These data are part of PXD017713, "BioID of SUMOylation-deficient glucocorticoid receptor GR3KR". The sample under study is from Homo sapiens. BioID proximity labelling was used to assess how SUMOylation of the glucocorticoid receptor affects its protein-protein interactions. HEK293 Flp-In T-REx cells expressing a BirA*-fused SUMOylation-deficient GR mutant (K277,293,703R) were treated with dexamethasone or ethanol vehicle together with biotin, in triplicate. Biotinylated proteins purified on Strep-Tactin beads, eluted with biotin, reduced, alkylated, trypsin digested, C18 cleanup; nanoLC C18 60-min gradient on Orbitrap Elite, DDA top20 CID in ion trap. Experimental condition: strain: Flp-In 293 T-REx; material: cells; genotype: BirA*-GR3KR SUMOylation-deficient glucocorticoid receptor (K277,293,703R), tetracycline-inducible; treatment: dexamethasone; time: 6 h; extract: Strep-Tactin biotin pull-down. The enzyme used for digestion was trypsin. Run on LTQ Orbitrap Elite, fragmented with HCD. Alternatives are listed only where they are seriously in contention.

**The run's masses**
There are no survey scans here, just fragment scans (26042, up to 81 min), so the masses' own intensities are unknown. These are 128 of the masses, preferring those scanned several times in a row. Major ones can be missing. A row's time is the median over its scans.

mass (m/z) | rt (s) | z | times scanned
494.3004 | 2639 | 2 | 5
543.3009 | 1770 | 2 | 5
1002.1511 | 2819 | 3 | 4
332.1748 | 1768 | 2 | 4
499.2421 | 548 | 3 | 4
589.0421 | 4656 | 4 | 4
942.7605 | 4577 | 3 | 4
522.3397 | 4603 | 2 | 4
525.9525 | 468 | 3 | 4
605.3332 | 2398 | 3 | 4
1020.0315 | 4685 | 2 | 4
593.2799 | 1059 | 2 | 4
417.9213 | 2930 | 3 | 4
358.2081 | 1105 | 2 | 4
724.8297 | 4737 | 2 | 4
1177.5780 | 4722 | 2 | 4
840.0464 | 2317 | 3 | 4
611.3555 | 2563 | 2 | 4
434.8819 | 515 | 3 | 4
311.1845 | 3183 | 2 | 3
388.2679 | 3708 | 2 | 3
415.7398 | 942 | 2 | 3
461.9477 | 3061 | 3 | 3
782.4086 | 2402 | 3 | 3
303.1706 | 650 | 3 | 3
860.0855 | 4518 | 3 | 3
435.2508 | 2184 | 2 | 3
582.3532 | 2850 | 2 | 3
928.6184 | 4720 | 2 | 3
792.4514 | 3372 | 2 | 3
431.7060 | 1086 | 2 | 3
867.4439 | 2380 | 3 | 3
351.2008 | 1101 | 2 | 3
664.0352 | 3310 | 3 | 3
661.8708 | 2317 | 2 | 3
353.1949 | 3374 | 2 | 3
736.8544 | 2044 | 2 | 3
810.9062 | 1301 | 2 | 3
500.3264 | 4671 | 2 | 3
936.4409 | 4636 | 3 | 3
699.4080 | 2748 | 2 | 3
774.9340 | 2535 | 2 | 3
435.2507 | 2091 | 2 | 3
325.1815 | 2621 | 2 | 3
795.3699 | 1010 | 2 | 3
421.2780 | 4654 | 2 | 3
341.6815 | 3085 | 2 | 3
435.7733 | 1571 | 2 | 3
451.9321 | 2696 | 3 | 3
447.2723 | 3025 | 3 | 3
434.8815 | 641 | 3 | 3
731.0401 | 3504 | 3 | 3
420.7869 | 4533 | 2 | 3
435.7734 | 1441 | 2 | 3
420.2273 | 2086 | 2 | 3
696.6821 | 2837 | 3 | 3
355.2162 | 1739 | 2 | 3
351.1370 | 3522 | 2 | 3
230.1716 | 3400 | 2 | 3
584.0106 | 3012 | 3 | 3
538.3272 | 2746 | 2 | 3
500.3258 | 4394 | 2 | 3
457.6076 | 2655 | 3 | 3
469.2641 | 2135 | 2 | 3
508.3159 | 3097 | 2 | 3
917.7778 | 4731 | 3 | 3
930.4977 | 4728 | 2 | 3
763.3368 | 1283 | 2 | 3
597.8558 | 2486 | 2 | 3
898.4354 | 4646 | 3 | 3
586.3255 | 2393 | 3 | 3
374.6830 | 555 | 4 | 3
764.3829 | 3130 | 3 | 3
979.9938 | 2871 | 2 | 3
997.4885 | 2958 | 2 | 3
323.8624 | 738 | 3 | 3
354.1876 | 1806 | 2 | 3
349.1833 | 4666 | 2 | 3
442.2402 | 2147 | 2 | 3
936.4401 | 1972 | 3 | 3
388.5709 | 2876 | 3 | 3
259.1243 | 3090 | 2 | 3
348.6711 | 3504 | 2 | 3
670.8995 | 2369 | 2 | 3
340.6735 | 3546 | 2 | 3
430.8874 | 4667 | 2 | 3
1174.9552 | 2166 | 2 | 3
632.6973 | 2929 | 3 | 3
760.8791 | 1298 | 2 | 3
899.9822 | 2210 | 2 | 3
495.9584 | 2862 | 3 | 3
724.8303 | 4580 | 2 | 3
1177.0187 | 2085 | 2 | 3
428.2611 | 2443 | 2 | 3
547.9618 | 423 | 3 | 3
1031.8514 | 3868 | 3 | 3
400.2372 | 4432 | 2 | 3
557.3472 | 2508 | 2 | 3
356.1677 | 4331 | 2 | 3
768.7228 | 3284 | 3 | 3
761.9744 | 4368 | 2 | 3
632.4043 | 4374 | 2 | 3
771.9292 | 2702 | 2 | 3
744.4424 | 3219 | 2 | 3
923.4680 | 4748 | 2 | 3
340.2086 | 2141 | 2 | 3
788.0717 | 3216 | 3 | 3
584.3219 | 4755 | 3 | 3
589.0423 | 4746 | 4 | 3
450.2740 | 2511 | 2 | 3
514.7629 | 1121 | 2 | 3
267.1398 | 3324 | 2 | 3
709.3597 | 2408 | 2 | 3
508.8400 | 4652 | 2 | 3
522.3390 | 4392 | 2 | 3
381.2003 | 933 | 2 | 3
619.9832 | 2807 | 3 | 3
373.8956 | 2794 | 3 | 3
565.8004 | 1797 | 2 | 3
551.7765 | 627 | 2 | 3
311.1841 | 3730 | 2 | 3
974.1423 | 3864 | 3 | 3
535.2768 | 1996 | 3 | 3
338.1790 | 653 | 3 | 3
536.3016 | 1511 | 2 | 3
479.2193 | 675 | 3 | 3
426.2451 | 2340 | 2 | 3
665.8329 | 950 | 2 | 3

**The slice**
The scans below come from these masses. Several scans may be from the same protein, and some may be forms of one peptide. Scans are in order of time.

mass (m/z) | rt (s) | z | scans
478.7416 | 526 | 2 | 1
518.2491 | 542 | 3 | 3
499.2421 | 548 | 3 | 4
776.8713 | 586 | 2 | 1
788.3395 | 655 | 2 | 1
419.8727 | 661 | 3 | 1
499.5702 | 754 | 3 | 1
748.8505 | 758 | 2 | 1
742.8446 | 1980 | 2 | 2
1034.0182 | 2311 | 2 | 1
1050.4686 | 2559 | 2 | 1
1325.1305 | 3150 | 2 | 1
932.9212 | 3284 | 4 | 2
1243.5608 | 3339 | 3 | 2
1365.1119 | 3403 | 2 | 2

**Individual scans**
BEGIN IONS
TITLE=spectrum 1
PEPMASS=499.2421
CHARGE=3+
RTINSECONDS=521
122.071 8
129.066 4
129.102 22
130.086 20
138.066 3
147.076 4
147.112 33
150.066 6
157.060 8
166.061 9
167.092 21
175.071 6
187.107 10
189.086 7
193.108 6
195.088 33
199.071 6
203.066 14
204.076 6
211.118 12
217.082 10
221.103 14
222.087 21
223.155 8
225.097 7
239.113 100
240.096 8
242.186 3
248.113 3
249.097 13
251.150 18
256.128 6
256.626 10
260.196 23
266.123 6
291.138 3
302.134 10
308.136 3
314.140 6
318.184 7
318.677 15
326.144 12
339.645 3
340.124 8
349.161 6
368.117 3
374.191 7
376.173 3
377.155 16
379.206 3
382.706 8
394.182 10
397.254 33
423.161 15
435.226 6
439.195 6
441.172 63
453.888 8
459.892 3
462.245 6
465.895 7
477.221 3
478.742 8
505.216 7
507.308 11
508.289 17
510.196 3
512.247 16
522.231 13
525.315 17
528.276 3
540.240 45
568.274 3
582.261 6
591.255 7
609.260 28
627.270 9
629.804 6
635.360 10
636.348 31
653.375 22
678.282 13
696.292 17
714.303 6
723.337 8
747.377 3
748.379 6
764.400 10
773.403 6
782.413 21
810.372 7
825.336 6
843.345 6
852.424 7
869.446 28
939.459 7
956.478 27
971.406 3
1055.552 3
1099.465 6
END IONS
Peak annotations: y1+ +K (147.112); y2+ +L (260.196); y3+ +H (397.254); y4+ +Q (525.315); y5+ +Q (653.375); y6+ +E (782.413); y7+ +S (869.446); y7++ (435.226); y8+ +S (956.478); y8++ (478.742); y9+ +V (1055.552); y9++ (528.276); b2+ +TH (239.113); b3+ +S (326.144); b4+ +D (441.172); b5+ +V (540.240); b6+ +S (627.270); b6++ (314.140); b7+ +S (714.303); b8+ +E (843.345); b9+ +Q (971.406); b10+ +Q (1099.465); y1-H2O+ (129.102); y1-NH3+ (130.086); y2-H2O+ (242.186); y4-NH3+ (508.289); y5-NH3+ (636.348); y5-NH3++ (318.677); y6-H2O+ (764.400); y6-H2O++ (382.706); y7-NH3+ (852.424); y8-NH3+ (939.459); b2-H2O+ (221.103); b3-H2O+ (308.136); b4-H2O+ (423.161); b5-H2O+ (522.231); b6-H2O+ (609.260); b7-H2O+ (696.292); b8-H2O+ (825.336); a2+ (211.118); a5+ (512.247); int(SS-CO) (147.076); int(SS-H2O) (157.060); int(SS) (175.071); int(VS) (187.107); int(SE-CO) (189.086); int(SE-H2O) (199.071); int(SD) (203.066); int(SE) (217.082); int(HL-CO) (223.155); int(HS) (225.097); int(HL) (251.150); int(QH) (266.123); int(SDV) (302.134); int(HSD) (340.124); int(QHL) (379.206); int(QQH) (394.182); int(HSDV) (439.195)
Peptide candidates: {"THSDVSSEQQHLK": 0.99}
Protein: Glucocorticoid receptor (NR3C1, P04150)

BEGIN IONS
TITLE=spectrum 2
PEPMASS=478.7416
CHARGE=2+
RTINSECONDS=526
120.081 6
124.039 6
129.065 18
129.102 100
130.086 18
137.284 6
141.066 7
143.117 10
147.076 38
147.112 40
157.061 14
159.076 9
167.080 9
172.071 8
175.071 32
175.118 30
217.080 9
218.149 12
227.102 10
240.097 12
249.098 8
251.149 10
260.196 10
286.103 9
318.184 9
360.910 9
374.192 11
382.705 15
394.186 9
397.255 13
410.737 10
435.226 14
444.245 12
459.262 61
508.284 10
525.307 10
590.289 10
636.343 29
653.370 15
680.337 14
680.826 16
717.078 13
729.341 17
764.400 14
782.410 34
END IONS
Compared with scan 1, the neutral mass is about 539.24 Da lighter. The peaks in common include that scan's y1+, y2+, y3+, y4+, y5+, y6+ and y7++. Moved by the same mass: that scan's b7+ to 175.071 (b2+ here).
Peak annotations: y1+ +K (147.112); y2+ +L (260.196); y3+ +H (397.255); y4+ +Q (525.307); y5+ +Q (653.370); y6+ +E (782.410); y7++ +S (435.226); b2+ +SS (175.071); y1-H2O+ (129.102); y1-NH3+ (130.086); y4-NH3+ (508.284); y5-NH3+ (636.343); y6-H2O+ (764.400); y6-H2O++ (382.705); b2-H2O+ (157.061); b3-H2O+ (286.103); a2+ (147.076); int(SE) (217.080); int(HL) (251.149)
Peptide candidates: {"SSEQQHLK": 0.99}
Protein: Glucocorticoid receptor (NR3C1, P04150)

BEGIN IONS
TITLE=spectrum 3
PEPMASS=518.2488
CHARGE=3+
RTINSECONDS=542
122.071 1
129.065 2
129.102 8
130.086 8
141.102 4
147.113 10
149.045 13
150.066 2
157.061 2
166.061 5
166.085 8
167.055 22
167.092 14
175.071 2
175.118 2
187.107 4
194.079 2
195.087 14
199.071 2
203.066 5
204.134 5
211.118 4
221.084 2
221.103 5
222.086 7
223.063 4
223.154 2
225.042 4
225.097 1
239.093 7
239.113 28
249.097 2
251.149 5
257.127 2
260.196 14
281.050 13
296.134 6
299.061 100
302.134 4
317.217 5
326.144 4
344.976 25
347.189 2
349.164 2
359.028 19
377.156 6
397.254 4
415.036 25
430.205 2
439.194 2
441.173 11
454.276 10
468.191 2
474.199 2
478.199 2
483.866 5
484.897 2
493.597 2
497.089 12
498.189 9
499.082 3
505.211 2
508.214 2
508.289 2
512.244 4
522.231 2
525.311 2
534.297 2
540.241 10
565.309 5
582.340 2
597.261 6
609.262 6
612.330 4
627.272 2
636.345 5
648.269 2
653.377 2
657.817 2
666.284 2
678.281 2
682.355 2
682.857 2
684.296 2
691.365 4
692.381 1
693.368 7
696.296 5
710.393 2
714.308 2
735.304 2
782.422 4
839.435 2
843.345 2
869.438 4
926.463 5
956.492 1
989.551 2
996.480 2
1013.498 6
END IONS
Relative to scan 1, the neutral mass is about 57.02 Da heavier. Shared peaks include that scan's b3+, b4+, b5+, b6+, b7+, b8+, y1+ and y2+. Moved by the same mass: scan 1's y3+ to 454.276, y4+ to 582.340, y5+ to 710.393, y6+ to 839.435, y7+ to 926.463.
Peak annotations: y1+ +K (147.113); y2+ +L (260.196); y3+ +H(cam) (454.276); y4+ +Q (582.340); y5+ +Q (710.393); y6+ +E (839.435); y7+ +S (926.463); y8+ +S (1013.498); y11++ +SDV (657.817); b2+ +TH (239.113); b3+ +S (326.144); b4+ +D (441.173); b5+ +V (540.241); b6+ +S (627.272); b7+ +S (714.308); b8+ +E (843.345); y1-H2O+ (129.102); y1-NH3+ (130.086); y4-NH3+ (565.309); y5-NH3+ (693.368); y5-NH3++ (347.189); y8-NH3+ (996.480); b2-H2O+ (221.103); b5-H2O+ (522.231); b6-H2O+ (609.262); b7-H2O+ (696.296); a2+ (211.118); p-H2O+++ (512.244); int(SDV) (302.134); int(HSDV) (439.194)
Peptide candidates: {"THSDVSSEQQH(cam)LK": 0.70}
Protein: Glucocorticoid receptor (NR3C1, P04150), if the peptide is right

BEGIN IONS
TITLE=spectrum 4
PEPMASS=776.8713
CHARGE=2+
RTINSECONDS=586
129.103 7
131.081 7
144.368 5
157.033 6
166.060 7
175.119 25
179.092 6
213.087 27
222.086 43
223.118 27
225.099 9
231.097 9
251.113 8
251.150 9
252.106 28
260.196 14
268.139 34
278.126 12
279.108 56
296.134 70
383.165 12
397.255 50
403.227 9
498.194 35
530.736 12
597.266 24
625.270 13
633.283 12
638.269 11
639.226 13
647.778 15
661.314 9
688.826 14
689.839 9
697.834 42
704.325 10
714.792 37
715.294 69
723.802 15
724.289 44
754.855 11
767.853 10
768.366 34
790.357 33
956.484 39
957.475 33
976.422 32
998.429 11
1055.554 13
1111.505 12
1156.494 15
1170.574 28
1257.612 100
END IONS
Peak annotations: y2+ +LK (260.196); y3+ +H (397.255); y8+ (956.484); y9+ +V (1055.554); y10+ +D (1170.574); y11+ +S (1257.612); y12++ +H (697.834); b2+ +(cam)-TH (296.134); b3+ +S (383.165); b4+ +D (498.194); b5+ +V (597.266); b10+ (1156.494); y1-H2O+ (129.103); y12-H2O++ (688.826); b2-H2O+ (278.126); b11-H2O++ (638.269); a1+ (131.081); a2+ (268.139); p-H2O++ (767.853); p-NH3++ (768.366); int(HS) (225.099); int(HL) (251.150)
Peptide candidates: {"(cam)-THSDVSSEQQHLK": 0.45, "TH(cam)SDVSSEQQHLK": 0.30}
Too few site-determining ions to place the modification firmly.
Protein: Glucocorticoid receptor (NR3C1, P04150), if the peptide is right

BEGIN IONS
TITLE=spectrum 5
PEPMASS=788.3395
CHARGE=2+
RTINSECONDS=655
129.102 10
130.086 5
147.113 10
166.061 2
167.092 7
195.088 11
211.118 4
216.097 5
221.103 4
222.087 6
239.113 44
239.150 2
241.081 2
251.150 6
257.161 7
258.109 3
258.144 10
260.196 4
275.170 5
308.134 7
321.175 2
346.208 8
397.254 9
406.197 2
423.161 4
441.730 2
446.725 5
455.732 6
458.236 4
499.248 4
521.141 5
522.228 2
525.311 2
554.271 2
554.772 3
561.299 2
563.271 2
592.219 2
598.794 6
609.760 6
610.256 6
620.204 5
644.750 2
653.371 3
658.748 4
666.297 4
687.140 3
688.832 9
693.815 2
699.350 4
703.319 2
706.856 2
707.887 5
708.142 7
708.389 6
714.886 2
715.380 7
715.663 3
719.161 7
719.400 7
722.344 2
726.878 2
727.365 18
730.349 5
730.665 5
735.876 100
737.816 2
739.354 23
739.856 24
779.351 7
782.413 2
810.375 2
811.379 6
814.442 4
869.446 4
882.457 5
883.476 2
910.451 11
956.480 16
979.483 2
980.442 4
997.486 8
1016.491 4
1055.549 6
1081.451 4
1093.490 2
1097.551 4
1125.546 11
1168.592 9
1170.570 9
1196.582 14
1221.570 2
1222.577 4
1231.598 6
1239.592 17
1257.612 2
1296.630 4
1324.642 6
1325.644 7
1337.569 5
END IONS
Compared with scan 1, this peptide measures about 79.96 Da heavier. Shared peaks include scan 1's y2+, y3+, y4+, y5+, y6+, y7+, y8+ and y9+. Moved by the same mass: that scan's b4+ to 521.141, b5+ to 620.204.
Peak annotations: y1+ +K (147.113); y2+ +L (260.196); y3+ +H (397.254); y4+ +Q (525.311); y5+ +Q (653.371); y6+ +E (782.413); y7+ +S (869.446); y8+ +S (956.480); y9+ +V (1055.549); y10+ +D (1170.570); y11+ +S(ph) (1337.569); y12++ +H (737.816); b2+ +TH (239.113); b4+ +S(ph)D (521.141); b5+ +V (620.204); b11++ (658.748); y1-H2O+ (129.102); y1-NH3+ (130.086); y11-H3PO4+ (1239.592); y12-H3PO4++ (688.832); b2-H2O+ (221.103); b3-H3PO4+ (308.134); b4-H3PO4+ (423.161); b5-H3PO4+ (522.228); b10-H3PO4+ (1081.451); b11-H3PO4++ (609.760); b12-H3PO4++ (666.297); a2+ (211.118); p-H3PO4++ (739.354); p-H3PO4++ M+1 (739.856)
Peptide candidates: {"THS(ph)DVSSEQQHLK": 0.99}
Protein: Glucocorticoid receptor (NR3C1, P04150)

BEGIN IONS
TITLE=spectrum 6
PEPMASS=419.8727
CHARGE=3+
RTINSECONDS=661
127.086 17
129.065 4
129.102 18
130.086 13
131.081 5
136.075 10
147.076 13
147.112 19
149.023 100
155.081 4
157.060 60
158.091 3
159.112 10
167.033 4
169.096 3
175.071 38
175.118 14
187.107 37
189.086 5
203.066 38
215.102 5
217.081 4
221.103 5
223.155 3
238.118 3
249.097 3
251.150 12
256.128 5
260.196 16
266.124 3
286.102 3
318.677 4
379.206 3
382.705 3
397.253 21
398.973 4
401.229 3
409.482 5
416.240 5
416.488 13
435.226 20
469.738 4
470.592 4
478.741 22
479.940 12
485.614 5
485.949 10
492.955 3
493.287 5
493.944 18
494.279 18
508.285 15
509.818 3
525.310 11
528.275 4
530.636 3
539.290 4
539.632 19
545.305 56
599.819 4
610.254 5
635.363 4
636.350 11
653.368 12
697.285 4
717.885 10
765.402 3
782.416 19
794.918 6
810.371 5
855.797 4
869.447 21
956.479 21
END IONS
Against scan 1, the neutral mass is about 238.11 Da lighter. The peaks in common include that scan's y4+, y5+, y6+, y7+, y7++, y8+, y8++ and y9++. Moved by the same mass: that scan's b4+ to 203.066 (b2+ here).
Peak annotations: y1+ +K (147.112); y2+ +L (260.196); y3+ +H (397.253); y4+ +Q (525.310); y5+ +Q (653.368); y6+ +E (782.416); y7+ +S (869.447); y7++ (435.226); y8+ +S (956.479); y8++ (478.741); y9++ +V (528.275); b2+ +SD (203.066); y1-H2O+ (129.102); y1-NH3+ (130.086); y4-NH3+ (508.285); y5-NH3+ (636.350); y5-NH3++ (318.677); y6-H2O++ (382.705); y8-H2O++ (469.738); a2+ (175.071); int(QHL) (379.206)
Peptide candidates: {"SDVSSEQQHLK": 0.99}
Protein: Glucocorticoid receptor (NR3C1, P04150)

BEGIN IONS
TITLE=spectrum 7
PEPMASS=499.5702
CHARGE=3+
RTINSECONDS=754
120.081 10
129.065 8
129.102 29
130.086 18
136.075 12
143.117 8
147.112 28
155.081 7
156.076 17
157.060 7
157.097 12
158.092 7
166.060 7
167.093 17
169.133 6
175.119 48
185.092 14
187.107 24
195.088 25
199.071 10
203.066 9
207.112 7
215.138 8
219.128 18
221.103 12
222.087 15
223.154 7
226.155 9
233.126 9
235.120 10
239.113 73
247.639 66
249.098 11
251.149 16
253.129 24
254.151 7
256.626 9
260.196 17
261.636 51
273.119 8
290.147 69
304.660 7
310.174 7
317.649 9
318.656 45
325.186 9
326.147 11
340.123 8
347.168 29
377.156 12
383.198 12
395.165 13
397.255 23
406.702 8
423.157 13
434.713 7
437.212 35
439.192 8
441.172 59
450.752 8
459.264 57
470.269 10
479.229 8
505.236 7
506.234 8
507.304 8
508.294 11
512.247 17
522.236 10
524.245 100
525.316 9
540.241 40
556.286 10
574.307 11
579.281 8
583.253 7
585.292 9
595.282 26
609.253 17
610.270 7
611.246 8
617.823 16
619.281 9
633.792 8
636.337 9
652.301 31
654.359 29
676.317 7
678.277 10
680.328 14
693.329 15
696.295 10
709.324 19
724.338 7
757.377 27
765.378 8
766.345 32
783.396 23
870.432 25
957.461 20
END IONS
Against scan 1, this peptide measures about 0.98 Da heavier. The peaks in common include scan 1's b2+, b3+, b4+, b5+, y1+, y2+, y3+ and y4+. Shifted by that mass, divided by the ion's charge: scan 1's y5+ to 654.359, y6+ to 783.396, y7+ to 870.432, y8+ to 957.461, y8++ to 479.229.
Peak annotations: y1+ +K (147.112); y2+ +L (260.196); y3+ +H (397.255); y4+ +Q (525.316); y5+ +Q(deam) (654.359); y6+ +E (783.396); y7+ +S (870.432); y8+ +S (957.461); y8++ (479.229); b2+ +TH (239.113); b3+ +S (326.147); b4+ +D (441.172); b5+ +V (540.241); y1-H2O+ (129.102); y1-NH3+ (130.086); y4-H2O+ (507.304); y6-H2O++ (383.198); b2-H2O+ (221.103); b4-H2O+ (423.157); b7-H2O+ (696.295); a5+ (512.247); int(HSD) (340.123); int(Q(deam)QH) (395.165); int(HSDV) (439.192)
Peptide candidates: {"THSDVSSEQ(deam)QHLK": 0.98}
Protein: Glucocorticoid receptor (NR3C1, P04150)

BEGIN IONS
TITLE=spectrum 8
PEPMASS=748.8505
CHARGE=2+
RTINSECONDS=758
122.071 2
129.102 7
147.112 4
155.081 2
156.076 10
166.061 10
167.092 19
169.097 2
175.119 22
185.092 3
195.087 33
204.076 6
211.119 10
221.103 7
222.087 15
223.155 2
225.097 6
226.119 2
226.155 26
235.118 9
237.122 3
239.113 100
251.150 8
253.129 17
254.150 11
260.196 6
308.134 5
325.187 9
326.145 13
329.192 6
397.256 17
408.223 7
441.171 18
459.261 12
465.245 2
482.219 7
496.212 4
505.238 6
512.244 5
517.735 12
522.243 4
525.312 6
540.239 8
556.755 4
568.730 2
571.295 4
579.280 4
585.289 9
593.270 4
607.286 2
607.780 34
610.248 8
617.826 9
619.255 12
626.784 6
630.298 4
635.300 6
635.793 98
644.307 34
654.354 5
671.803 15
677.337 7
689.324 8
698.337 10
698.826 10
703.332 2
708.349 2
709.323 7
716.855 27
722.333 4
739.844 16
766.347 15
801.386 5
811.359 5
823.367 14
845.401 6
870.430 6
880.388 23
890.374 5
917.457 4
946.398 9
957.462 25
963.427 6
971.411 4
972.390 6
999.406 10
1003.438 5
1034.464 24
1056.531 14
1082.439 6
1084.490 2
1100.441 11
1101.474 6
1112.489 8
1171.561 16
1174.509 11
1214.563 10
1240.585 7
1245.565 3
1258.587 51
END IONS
Same neutral mass as scan 7, in a different charge state and at about the same time. The peaks in common include scan 7's b5+, y1+, y2+, y3+, y4+, y5+, y7+ and y8+.
Peak annotations: y1+ +K (147.112); y2+ +L (260.196); y3+ +H (397.256); y4+ +Q (525.312); y5+ +Q(deam) (654.354); y7+ +SE (870.430); y8+ +S (957.462); y9+ +V (1056.531); y10+ +D (1171.561); y11+ +S (1258.587); b2+ +TH (239.113); b3+ +S (326.145); b4+ +D (441.171); b5+ +V (540.239); b9+ (972.390); b10+ +Q (1100.441); b11++ +H (619.255); y1-H2O+ (129.102); y11-H2O+ (1240.585); y12-H2O++ (689.324); b2-H2O+ (221.103); b3-H2O+ (308.134); b10-H2O+ (1082.439); b11-H2O++ (610.248); a2+ (211.119); a5+ (512.244); p-H2O++ (739.844)
Peptide candidates: {"THSDVSSEQ(deam)QHLK": 0.95}
Protein: Glucocorticoid receptor (NR3C1, P04150)

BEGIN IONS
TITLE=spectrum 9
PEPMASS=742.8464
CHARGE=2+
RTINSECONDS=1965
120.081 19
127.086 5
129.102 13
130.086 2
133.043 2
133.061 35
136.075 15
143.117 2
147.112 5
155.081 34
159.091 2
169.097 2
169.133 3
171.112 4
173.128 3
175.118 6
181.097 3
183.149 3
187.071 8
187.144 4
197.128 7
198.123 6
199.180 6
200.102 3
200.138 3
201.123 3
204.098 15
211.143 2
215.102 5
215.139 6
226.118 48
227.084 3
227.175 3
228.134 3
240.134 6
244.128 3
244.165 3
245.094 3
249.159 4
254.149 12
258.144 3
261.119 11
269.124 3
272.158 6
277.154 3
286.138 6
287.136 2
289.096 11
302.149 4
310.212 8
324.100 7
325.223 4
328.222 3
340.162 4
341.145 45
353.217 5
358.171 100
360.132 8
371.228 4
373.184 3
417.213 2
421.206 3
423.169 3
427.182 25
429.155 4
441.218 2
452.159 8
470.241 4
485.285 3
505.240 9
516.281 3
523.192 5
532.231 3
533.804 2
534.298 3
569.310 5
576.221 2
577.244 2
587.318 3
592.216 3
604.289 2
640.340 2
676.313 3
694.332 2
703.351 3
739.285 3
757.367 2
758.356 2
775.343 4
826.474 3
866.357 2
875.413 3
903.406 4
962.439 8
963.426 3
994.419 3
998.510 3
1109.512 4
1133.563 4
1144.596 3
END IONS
Peak annotations: y1+ +N (133.061); y2+ +A (204.098); y3+ +G (261.119); y4+ +P (358.171); y5+ +F (505.240); b2+ +LG (171.112); b3+ +T (272.158); b4+ +V (371.228); y2-NH3+ (187.071); y4-H2O+ (340.162); y4-NH3+ (341.145); b3-H2O+ (254.149); b4-H2O+ (353.217); b5-H2O+ (516.281); b6-H2O+ (676.313); b8-H2O+ (875.413); b9-H2O+ (962.439); b9-NH3+ (963.426); b10-H2O+ (1109.512); a2+ (143.117); a3+ (244.165); int(PG-CO) (127.086); int(PG) (155.081); int(TV-CO) (173.128); int(QA) (200.102); int(TV) (201.123); int(PGA) (226.118); int(GTV-H2O) (240.134); int(GTV) (258.144); int(QAS-H2O) (269.124); int(QAS) (287.136); int(C(cam)Q) (289.096); int(FPG) (302.149); int(YC(cam)) (324.100); int(C(cam)QA) (360.132); int(FPGA) (373.184); int(GTVY) (421.206); int(VYC(cam)) (423.169); int(YC(cam)Q) (452.159); imm(F) (120.081); imm(C(cam)) (133.043); imm(Y) (136.075)
Peptide candidates: {"LGTVYC(cam)QASFPGAN": 0.99}
Protein: Glucocorticoid receptor (NR3C1, P04150)

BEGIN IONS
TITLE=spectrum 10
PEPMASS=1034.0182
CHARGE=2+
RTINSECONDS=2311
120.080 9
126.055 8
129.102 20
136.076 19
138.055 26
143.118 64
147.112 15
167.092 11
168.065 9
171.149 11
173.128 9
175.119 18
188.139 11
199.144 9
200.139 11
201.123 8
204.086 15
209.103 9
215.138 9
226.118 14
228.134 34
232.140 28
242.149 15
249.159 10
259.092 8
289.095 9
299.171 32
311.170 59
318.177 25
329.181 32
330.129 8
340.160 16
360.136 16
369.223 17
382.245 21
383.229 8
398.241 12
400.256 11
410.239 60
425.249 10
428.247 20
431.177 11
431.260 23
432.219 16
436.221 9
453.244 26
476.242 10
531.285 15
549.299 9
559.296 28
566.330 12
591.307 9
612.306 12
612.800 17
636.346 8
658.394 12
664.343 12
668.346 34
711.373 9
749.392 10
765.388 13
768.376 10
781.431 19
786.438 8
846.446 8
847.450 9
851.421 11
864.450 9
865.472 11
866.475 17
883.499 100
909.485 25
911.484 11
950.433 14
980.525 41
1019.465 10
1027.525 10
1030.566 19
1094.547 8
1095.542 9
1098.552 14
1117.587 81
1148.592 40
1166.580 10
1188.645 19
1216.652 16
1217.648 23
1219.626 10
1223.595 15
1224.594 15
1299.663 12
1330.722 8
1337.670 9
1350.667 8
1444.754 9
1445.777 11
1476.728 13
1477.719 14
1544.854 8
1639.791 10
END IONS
Peak annotations: y1+ +K (147.112); y3+ +GN (318.177); y4+ +I (431.260); y6+ +NI (658.394); y8+ +GA (786.438); y9+ +P (883.499); y10+ +F (1030.566); y11+ +S (1117.587); y11++ (559.296); y12+ +A (1188.645); y14+ +C(cam)Q (1476.728); y15+ +Y (1639.791); b2+ +(cam)-LG (228.134); b3+ +T (329.181); b4+ +V (428.247); b5+ +Y (591.307); b8+ +C(cam)QA (950.433); y1-H2O+ (129.102); y9-NH3+ (866.475); y13-NH3+ (1299.663); b3-H2O+ (311.170); b4-H2O+ (410.239); b9-H2O+ (1019.465); a1+ (143.118); a2+ (200.139); a4+ (400.256); int(TV-CO) (173.128); int(TV) (201.123); int(PGA) (226.118); int(C(cam)Q) (289.095); int(ANI) (299.171); int(PGAN) (340.160); int(C(cam)QA) (360.136); int(NIIG) (398.241); int(PGANI) (453.244); int(PGANII) (566.330); imm(F) (120.080); imm(Y) (136.076); y14+ M+1 (1477.719)
Peptide candidates: {"(cam)-LGTVYC(cam)QASFPGANIIGNK": 0.70}
Protein: Glucocorticoid receptor (NR3C1, P04150), if the peptide is right

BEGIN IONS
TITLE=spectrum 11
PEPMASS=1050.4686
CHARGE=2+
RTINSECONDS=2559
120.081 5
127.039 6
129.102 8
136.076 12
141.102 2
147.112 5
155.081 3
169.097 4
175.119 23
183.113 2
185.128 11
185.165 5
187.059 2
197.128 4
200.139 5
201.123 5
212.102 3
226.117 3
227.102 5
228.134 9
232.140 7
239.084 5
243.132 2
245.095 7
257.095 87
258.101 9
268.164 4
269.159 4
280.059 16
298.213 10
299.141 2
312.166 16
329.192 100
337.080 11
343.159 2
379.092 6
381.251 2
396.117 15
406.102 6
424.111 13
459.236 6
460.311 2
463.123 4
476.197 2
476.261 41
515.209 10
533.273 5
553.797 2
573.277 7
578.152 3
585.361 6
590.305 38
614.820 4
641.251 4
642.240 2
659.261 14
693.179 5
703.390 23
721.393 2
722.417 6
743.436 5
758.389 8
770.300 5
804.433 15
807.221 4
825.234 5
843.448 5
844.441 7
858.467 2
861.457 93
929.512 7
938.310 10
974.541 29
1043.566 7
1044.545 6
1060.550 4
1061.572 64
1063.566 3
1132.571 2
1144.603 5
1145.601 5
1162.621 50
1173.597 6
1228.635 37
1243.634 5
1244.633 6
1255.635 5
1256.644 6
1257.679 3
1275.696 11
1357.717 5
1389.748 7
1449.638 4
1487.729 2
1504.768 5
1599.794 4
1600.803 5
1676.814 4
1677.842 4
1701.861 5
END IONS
Peak annotations: y1+ +R (175.119); y2+ +G (232.140); y3+ +P (329.192); y4+ +F (476.261); y5+ +N (590.305); y6+ +L (703.390); y7+ +T (804.433); y8+ +G (861.457); y9+ +L (974.541); y10+ +S (1061.572); y11+ +T (1162.621); y12+ +L (1275.696); y13+ +N (1389.748); y14+ +D (1504.768); y16+ +GD (1676.814); b2+ +C(triox)Q (280.059); b3+ +G (337.080); b4+ +S (424.111); b8+ (825.234); b9+ +L (938.310); y3-NH3+ (312.166); y4-NH3+ (459.236); y5-NH3+ (573.277); y8-H2O+ (843.448); y10-H2O+ (1043.566); y10-NH3+ (1044.545); y11-H2O+ (1144.603); y11-NH3+ (1145.601); b4-H2O+ (406.102); b5-H2O+ (463.123); b6-H2O+ (578.152); b7-H2O+ (693.179); b8-H2O+ (807.221); a4+ (396.117); int(PG) (155.081); int(SL-H2O) (183.113); int(NL-CO) (200.139); int(SL) (201.123); int(NL) (228.134); int(DNL) (343.159); imm(F) (120.081)
Peptide candidates: {"C(triox)QGSGDDNLTSLGTLNFPGR": 0.85}
Protein: Glucocorticoid receptor (NR3C1, P04150)

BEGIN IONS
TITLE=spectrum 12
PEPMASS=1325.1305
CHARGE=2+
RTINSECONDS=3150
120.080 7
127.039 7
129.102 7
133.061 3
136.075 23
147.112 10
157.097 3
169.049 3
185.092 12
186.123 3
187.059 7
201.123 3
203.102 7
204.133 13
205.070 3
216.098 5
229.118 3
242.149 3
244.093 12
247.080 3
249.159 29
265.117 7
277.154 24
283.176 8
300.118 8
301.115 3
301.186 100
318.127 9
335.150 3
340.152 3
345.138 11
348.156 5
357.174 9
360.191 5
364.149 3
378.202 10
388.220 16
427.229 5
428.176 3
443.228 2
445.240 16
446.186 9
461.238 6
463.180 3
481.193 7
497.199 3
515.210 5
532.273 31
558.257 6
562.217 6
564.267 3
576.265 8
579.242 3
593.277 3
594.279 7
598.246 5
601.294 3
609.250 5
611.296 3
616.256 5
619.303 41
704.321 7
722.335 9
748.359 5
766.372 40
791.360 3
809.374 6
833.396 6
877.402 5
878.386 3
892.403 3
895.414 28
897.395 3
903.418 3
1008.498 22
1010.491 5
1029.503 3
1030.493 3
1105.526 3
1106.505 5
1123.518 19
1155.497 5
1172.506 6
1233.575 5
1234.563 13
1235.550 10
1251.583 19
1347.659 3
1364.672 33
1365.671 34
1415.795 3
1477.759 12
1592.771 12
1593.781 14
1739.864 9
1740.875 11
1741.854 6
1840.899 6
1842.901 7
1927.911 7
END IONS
Peak annotations: y1+ +K (147.112); y2+ +G (204.133); y3+ +P (301.186); y4+ +S (388.220); y5+ +G (445.240); y6+ +S (532.273); y7+ +S (619.303); y8+ +F (766.372); y9+ +E (895.414); y10+ +L (1008.498); y11+ +D (1123.518); y12+ +Q (1251.583); y13+ +L (1364.672); y14+ +I (1477.759); y15+ +D (1592.771); y16+ +F (1739.864); y17+ +T (1840.899); y18+ +S (1927.911); b2+ +LY (277.154); b3+ +T (378.202); b5+ +TD (594.279); b6+ +Q (722.335); b7+ +S (809.374); b10+ +TFD (1172.506); y1-H2O+ (129.102); y2-H2O+ (186.123); y3-H2O+ (283.176); y5-H2O+ (427.229); y7-H2O+ (601.294); y8-H2O+ (748.359); y9-H2O+ (877.402); y9-NH3+ (878.386); y11-H2O+ (1105.526); y11-NH3+ (1106.505); y12-H2O+ (1233.575); y12-NH3+ (1234.563); b3-H2O+ (360.191); b4-H2O+ (461.238); b5-H2O+ (576.265); b6-H2O+ (704.321); b7-H2O+ (791.360); b8-H2O+ (892.403); b10-NH3+ (1155.497); a2+ (249.159); int(SP-CO) (157.097); int(SP) (185.092); int(DI-CO) (201.123); int(TT) (203.102); int(QS) (216.098); int(DI) (229.118); int(LQ) (242.149); int(DQ) (244.093); int(YT) (265.117); int(TTD-H2O) (300.118); int(TTD) (318.127); int(TDQ) (345.138); int(LQD) (357.174); int(TFD) (364.149); int(TTDQ) (446.186); int(YTTD) (481.193); imm(F) (120.080); imm(Y) (136.075); y13+ M+1 (1365.671); y15+ M+1 (1593.781); y16+ M+1 (1740.875)
Peptide candidates: {"LYTTDQSTFDILQDLEFSSGSPGK": 0.99}
Protein: Glucocorticoid receptor (NR3C1, P04150)

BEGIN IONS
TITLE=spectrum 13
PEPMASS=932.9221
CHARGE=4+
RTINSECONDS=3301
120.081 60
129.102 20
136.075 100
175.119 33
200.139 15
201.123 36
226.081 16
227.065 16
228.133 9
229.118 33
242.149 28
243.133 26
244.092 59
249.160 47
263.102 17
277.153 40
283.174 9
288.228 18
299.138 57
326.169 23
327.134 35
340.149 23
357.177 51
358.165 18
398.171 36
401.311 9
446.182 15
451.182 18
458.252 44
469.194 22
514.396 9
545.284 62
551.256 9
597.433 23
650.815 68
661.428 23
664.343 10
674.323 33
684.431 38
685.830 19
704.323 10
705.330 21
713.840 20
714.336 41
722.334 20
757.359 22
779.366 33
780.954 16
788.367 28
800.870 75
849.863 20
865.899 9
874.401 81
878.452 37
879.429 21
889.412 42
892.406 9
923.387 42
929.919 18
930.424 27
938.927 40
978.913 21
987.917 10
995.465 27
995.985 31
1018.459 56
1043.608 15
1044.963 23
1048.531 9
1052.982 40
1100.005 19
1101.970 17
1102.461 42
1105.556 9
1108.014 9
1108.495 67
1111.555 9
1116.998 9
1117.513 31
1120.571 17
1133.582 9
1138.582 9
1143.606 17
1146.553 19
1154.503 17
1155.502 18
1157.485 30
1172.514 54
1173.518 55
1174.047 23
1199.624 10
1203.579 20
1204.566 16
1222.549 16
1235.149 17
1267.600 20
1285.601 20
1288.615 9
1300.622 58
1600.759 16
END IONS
Against scan 12, this peptide measures about 1079.41 Da heavier. Shared peaks include scan 12's b2+, b6+ and b10+.
Peak annotations: y1+ +R (175.119); y3+ +PW (458.252); y4+ +S (545.284); y5+ +E (674.323); y6+ +N (788.367); y7+ +T (889.412); y8+ +E (1018.459); y9+ +K (1146.553); y10+ +G (1203.579); y11+ +P (1300.622); y11++ (650.815); y15++ (849.863); y16++ +F (923.387); y17++ +E (987.917); y19++ +DL (1101.970); y21++ +LQ (1222.549); b2+ +LY (277.153); b6+ (722.334); b10+ (1172.514); b11+ +I (1285.601); y13-H3PO4++ (713.840); y14-H3PO4++ (757.359); y15-H3PO4+ (1600.759); y15-H3PO4++ (800.870); y16-H3PO4++ (874.401); y17-H3PO4++ (938.927); y17-H2O++ (978.913); y18-H3PO4++ (995.465); y19-H3PO4++ (1052.982); y20-H3PO4++ (1116.998); y20-NH3++ (1157.485); b6-H2O+ (704.323); b8-H2O+ (892.406); b10-H2O+ (1154.503); b10-NH3+ (1155.502); b11-H2O+ (1267.600); a2+ (249.160); int(DI-CO) (201.123); int(DI) (229.118); int(LQ) (242.149); int(LE) (243.133); int(DQ) (244.092); int(FD) (263.102); int(PGK) (283.174); int(LQD) (357.177); int(STFD) (451.182); imm(F) (120.081); imm(Y) (136.075); b10+ M+1 (1173.518)
Peptide candidates: {"LYTTDQSTFDILQDLEFSSGS(ph)PGKETNESPWR": 0.95}
Protein: Glucocorticoid receptor (NR3C1, P04150)

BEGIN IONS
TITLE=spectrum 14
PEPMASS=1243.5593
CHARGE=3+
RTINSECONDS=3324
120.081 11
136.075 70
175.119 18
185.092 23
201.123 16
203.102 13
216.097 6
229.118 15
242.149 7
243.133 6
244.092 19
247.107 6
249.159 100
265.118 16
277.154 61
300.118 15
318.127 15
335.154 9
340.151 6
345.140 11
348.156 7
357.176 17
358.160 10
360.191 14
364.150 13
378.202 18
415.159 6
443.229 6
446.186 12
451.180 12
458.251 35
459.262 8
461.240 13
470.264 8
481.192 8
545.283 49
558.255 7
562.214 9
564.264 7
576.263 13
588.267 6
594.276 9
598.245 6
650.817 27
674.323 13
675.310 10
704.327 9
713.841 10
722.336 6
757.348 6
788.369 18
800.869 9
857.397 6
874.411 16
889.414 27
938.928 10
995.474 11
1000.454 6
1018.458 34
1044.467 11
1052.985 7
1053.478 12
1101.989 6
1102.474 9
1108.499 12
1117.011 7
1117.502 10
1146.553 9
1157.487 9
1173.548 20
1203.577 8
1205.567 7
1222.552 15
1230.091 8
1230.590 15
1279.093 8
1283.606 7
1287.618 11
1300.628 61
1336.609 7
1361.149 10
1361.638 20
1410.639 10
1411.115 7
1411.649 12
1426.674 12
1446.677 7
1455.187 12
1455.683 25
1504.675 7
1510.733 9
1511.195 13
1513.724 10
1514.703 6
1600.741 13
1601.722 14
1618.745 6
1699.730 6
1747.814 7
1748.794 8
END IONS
Same neutral mass as scan 13, in a different charge state and at about the same time. Recurring here: scan 13's y6+, y7+, y8+, y9+, y10+, y11+, y11++ and y21++.
Peak annotations: y1+ +R (175.119); y3+ +PW (458.251); y4+ +S (545.283); y5+ +E (674.323); y6+ +N (788.369); y7+ +T (889.414); y8+ +E (1018.458); y9+ +K (1146.553); y10+ +G (1203.577); y11+ +P (1300.628); y11++ (650.817); y18++ (1044.467); y21++ +LQD (1222.552); y22++ +I (1279.093); y23++ +D (1336.609); b2+ +LY (277.154); b3+ +T (378.202); b5+ +TD (594.276); b6+ +Q (722.336); y8-H2O+ (1000.454); y11-NH3+ (1283.606); y13-H3PO4+ (1426.674); y13-H3PO4++ (713.841); y14-H3PO4++ (757.348); y15-H3PO4+ (1600.741); y15-H3PO4++ (800.869); y16-H3PO4+ (1747.814); y16-H3PO4++ (874.411); y17-H3PO4++ (938.928); y18-H3PO4++ (995.474); y19-H3PO4++ (1052.985); y20-H3PO4++ (1117.011); y20-NH3++ (1157.487); y21-H3PO4++ (1173.548); y22-H3PO4++ (1230.091); y23-H3PO4++ (1287.618); y24-H3PO4++ (1361.149); y26-H3PO4++ (1455.187); b3-H2O+ (360.191); b4-H2O+ (461.240); b5-H2O+ (576.263); b6-H2O+ (704.327); a2+ (249.159); int(SP) (185.092); int(DI-CO) (201.123); int(TT) (203.102); int(QS) (216.097); int(DI) (229.118); int(LQ) (242.149); int(LE) (243.133); int(DQ) (244.092); int(YT-H2O) (247.107); int(YT) (265.118); int(DLE-H2O) (340.151); int(TDQ) (345.140); int(LQD) (357.176); int(DLE) (358.160); int(TFD) (364.150); int(TTDQ) (446.186); int(STFD) (451.180); int(DILQ) (470.264); int(YTTD) (481.192); imm(F) (120.081); imm(Y) (136.075); y19-H3PO4++ M+1 (1053.478); y22-H3PO4++ M+1 (1230.590); y26-H3PO4++ M+1 (1455.683)
Peptide candidates: {"LYTTDQSTFDILQDLEFSSGS(ph)PGKETNESPWR": 0.95}
Protein: Glucocorticoid receptor (NR3C1, P04150)

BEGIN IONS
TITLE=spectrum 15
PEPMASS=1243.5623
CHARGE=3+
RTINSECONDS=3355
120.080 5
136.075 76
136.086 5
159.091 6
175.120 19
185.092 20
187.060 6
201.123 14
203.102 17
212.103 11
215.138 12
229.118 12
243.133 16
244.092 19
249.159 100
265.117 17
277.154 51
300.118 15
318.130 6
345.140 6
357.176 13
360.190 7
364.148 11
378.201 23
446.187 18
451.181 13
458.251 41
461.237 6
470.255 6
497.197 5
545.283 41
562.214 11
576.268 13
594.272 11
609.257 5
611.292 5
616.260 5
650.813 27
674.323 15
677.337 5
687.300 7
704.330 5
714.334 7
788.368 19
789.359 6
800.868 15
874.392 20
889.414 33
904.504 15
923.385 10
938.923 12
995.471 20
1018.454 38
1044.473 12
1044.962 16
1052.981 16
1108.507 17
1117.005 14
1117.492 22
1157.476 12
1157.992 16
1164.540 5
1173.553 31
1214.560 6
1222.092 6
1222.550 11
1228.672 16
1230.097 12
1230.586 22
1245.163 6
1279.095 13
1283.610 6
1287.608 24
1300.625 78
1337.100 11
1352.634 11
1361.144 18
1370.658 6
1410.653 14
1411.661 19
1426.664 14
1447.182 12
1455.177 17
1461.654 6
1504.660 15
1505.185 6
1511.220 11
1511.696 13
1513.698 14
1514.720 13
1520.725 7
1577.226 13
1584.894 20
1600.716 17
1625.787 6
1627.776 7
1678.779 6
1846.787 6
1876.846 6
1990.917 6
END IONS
The same neutral mass as scan 13, in a different charge state. Recurring here: that scan's y5+, y6+, y7+, y8+, y11+, y11++, y16++ and y21++.
Peak annotations: y1+ +R (175.120); y3+ +PW (458.251); y4+ +S (545.283); y5+ +E (674.323); y6+ +N (788.368); y7+ +T (889.414); y8+ +E (1018.454); y11+ +PGK (1300.625); y11++ (650.813); y16++ (923.385); y21++ (1222.550); y22++ +I (1279.095); b2+ +LY (277.154); b3+ +T (378.201); b5+ +TD (594.272); y11-NH3+ (1283.610); y13-H3PO4+ (1426.664); y14-H3PO4+ (1513.698); y15-H3PO4+ (1600.716); y15-H3PO4++ (800.868); y16-H3PO4++ (874.392); y17-H3PO4+ (1876.846); y17-H3PO4++ (938.923); y18-H3PO4++ (995.471); y19-H3PO4++ (1052.981); y20-H3PO4++ (1117.005); y20-NH3++ (1157.476); y21-H3PO4++ (1173.553); y22-H3PO4++ (1230.097); y23-H3PO4++ (1287.608); y24-H3PO4++ (1361.144); y25-H3PO4++ (1411.661); y26-H3PO4++ (1455.177); b3-H2O+ (360.190); b4-H2O+ (461.237); b5-H2O+ (576.268); b6-H2O+ (704.330); a2+ (249.159); int(SP) (185.092); int(DI-CO) (201.123); int(TT) (203.102); int(LE-CO) (215.138); int(DI) (229.118); int(LE) (243.133); int(DQ) (244.092); int(YT) (265.117); int(TTD-H2O) (300.118); int(TTD) (318.130); int(TDQ) (345.140); int(LQD) (357.176); int(TFD) (364.148); int(TTDQ) (446.187); int(STFD) (451.181); imm(F) (120.080); imm(Y) (136.075); imm(W) (159.091)
Peptide candidates: {"LYTTDQSTFDILQDLEFSSGS(ph)PGKETNESPWR": 0.90, "LYTTDQSTFDILQDLEFSS(ph)GSPGKETNESPWR": 0.05}
Too few site-determining ions to place the modification firmly.
Protein: Glucocorticoid receptor (NR3C1, P04150)

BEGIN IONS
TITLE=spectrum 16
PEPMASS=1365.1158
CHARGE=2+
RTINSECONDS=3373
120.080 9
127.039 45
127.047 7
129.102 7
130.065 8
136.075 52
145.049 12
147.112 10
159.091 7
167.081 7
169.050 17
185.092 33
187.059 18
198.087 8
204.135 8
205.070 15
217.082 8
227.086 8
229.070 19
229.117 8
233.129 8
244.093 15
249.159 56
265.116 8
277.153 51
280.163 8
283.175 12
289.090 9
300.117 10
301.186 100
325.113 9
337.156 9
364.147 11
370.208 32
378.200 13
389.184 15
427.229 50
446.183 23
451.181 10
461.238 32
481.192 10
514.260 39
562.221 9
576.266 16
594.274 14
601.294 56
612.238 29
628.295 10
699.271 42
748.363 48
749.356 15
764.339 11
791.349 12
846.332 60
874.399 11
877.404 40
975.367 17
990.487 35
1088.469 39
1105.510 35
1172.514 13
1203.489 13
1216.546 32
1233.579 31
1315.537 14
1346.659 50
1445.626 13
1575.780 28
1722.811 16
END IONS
Relative to scan 12, the neutral mass is about 79.97 Da heavier. The peaks in common include that scan's b2+, b3+, b5+, b10+, y1+, y2+ and y3+. Shifted by that mass: that scan's y6+ to 612.238, y7+ to 699.271, y8+ to 846.332, y9+ to 975.367, y10+ to 1088.469.
Peak annotations: y1+ +K (147.112); y2+ +G (204.135); y3+ +P (301.186); y6+ +SGS(ph) (612.238); y7+ +S (699.271); y8+ +F (846.332); y9+ +E (975.367); y10+ +L (1088.469); y11+ +D (1203.489); b2+ +LY (277.153); b3+ +T (378.200); b5+ +TD (594.274); b10+ (1172.514); y1-H2O+ (129.102); y3-H2O+ (283.175); y4-H3PO4+ (370.208); y5-H3PO4+ (427.229); y6-H3PO4+ (514.260); y7-H3PO4+ (601.294); y8-H3PO4+ (748.363); y9-H3PO4+ (877.404); y10-H3PO4+ (990.487); y11-H3PO4+ (1105.510); y12-H3PO4+ (1233.579); y13-H3PO4+ (1346.659); b4-H2O+ (461.238); b5-H2O+ (576.266); b7-H2O+ (791.349); a2+ (249.159); int(TD) (217.082); int(DI) (229.117); int(DQ) (244.093); int(YT) (265.116); int(TFD) (364.147); int(TTDQ) (446.183); int(STFD) (451.181); int(YTTD) (481.192); imm(F) (120.080); imm(Y) (136.075)
Peptide candidates: {"LYTTDQSTFDILQDLEFSSGS(ph)PGK": 0.99}
Protein: Glucocorticoid receptor (NR3C1, P04150)

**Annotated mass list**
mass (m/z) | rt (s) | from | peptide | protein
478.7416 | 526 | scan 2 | SSEQQHLK | NR3C1
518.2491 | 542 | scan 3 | THSDVSSEQQH(cam)LK (uncertain) | NR3C1, if the peptide is right
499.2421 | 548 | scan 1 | THSDVSSEQQHLK | NR3C1
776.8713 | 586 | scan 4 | (cam)-THSDVSSEQQHLK (only a guess) | NR3C1, if the peptide is right
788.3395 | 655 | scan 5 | THS(ph)DVSSEQQHLK | NR3C1
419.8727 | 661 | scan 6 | SDVSSEQQHLK | NR3C1
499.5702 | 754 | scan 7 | THSDVSSEQ(deam)QHLK | NR3C1
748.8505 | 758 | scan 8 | THSDVSSEQ(deam)QHLK | NR3C1
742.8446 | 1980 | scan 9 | LGTVYC(cam)QASFPGAN | NR3C1
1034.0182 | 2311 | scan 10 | (cam)-LGTVYC(cam)QASFPGANIIGNK (uncertain) | NR3C1, if the peptide is right
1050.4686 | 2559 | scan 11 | C(triox)QGSGDDNLTSLGTLNFPGR | NR3C1
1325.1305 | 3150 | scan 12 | LYTTDQSTFDILQDLEFSSGSPGK | NR3C1
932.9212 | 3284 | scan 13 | LYTTDQSTFDILQDLEFSSGS(ph)PGKETNESPWR | NR3C1
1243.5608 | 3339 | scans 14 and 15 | LYTTDQSTFDILQDLEFSSGS(ph)PGKETNESPWR | NR3C1
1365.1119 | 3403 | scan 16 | LYTTDQSTFDILQDLEFSSGS(ph)PGK | NR3C1

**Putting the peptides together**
- Scans 1, 2, 5, 6, 7, 8, 9, 11, 12, 13, 14, 15 and 16: 7 peptides of Glucocorticoid receptor (NR3C1, P04150). These scans cover residues 159-171, 183-214, 297-310 and 367-386 of its 777 residues. Scans 3, 4 and 10 may belong here too.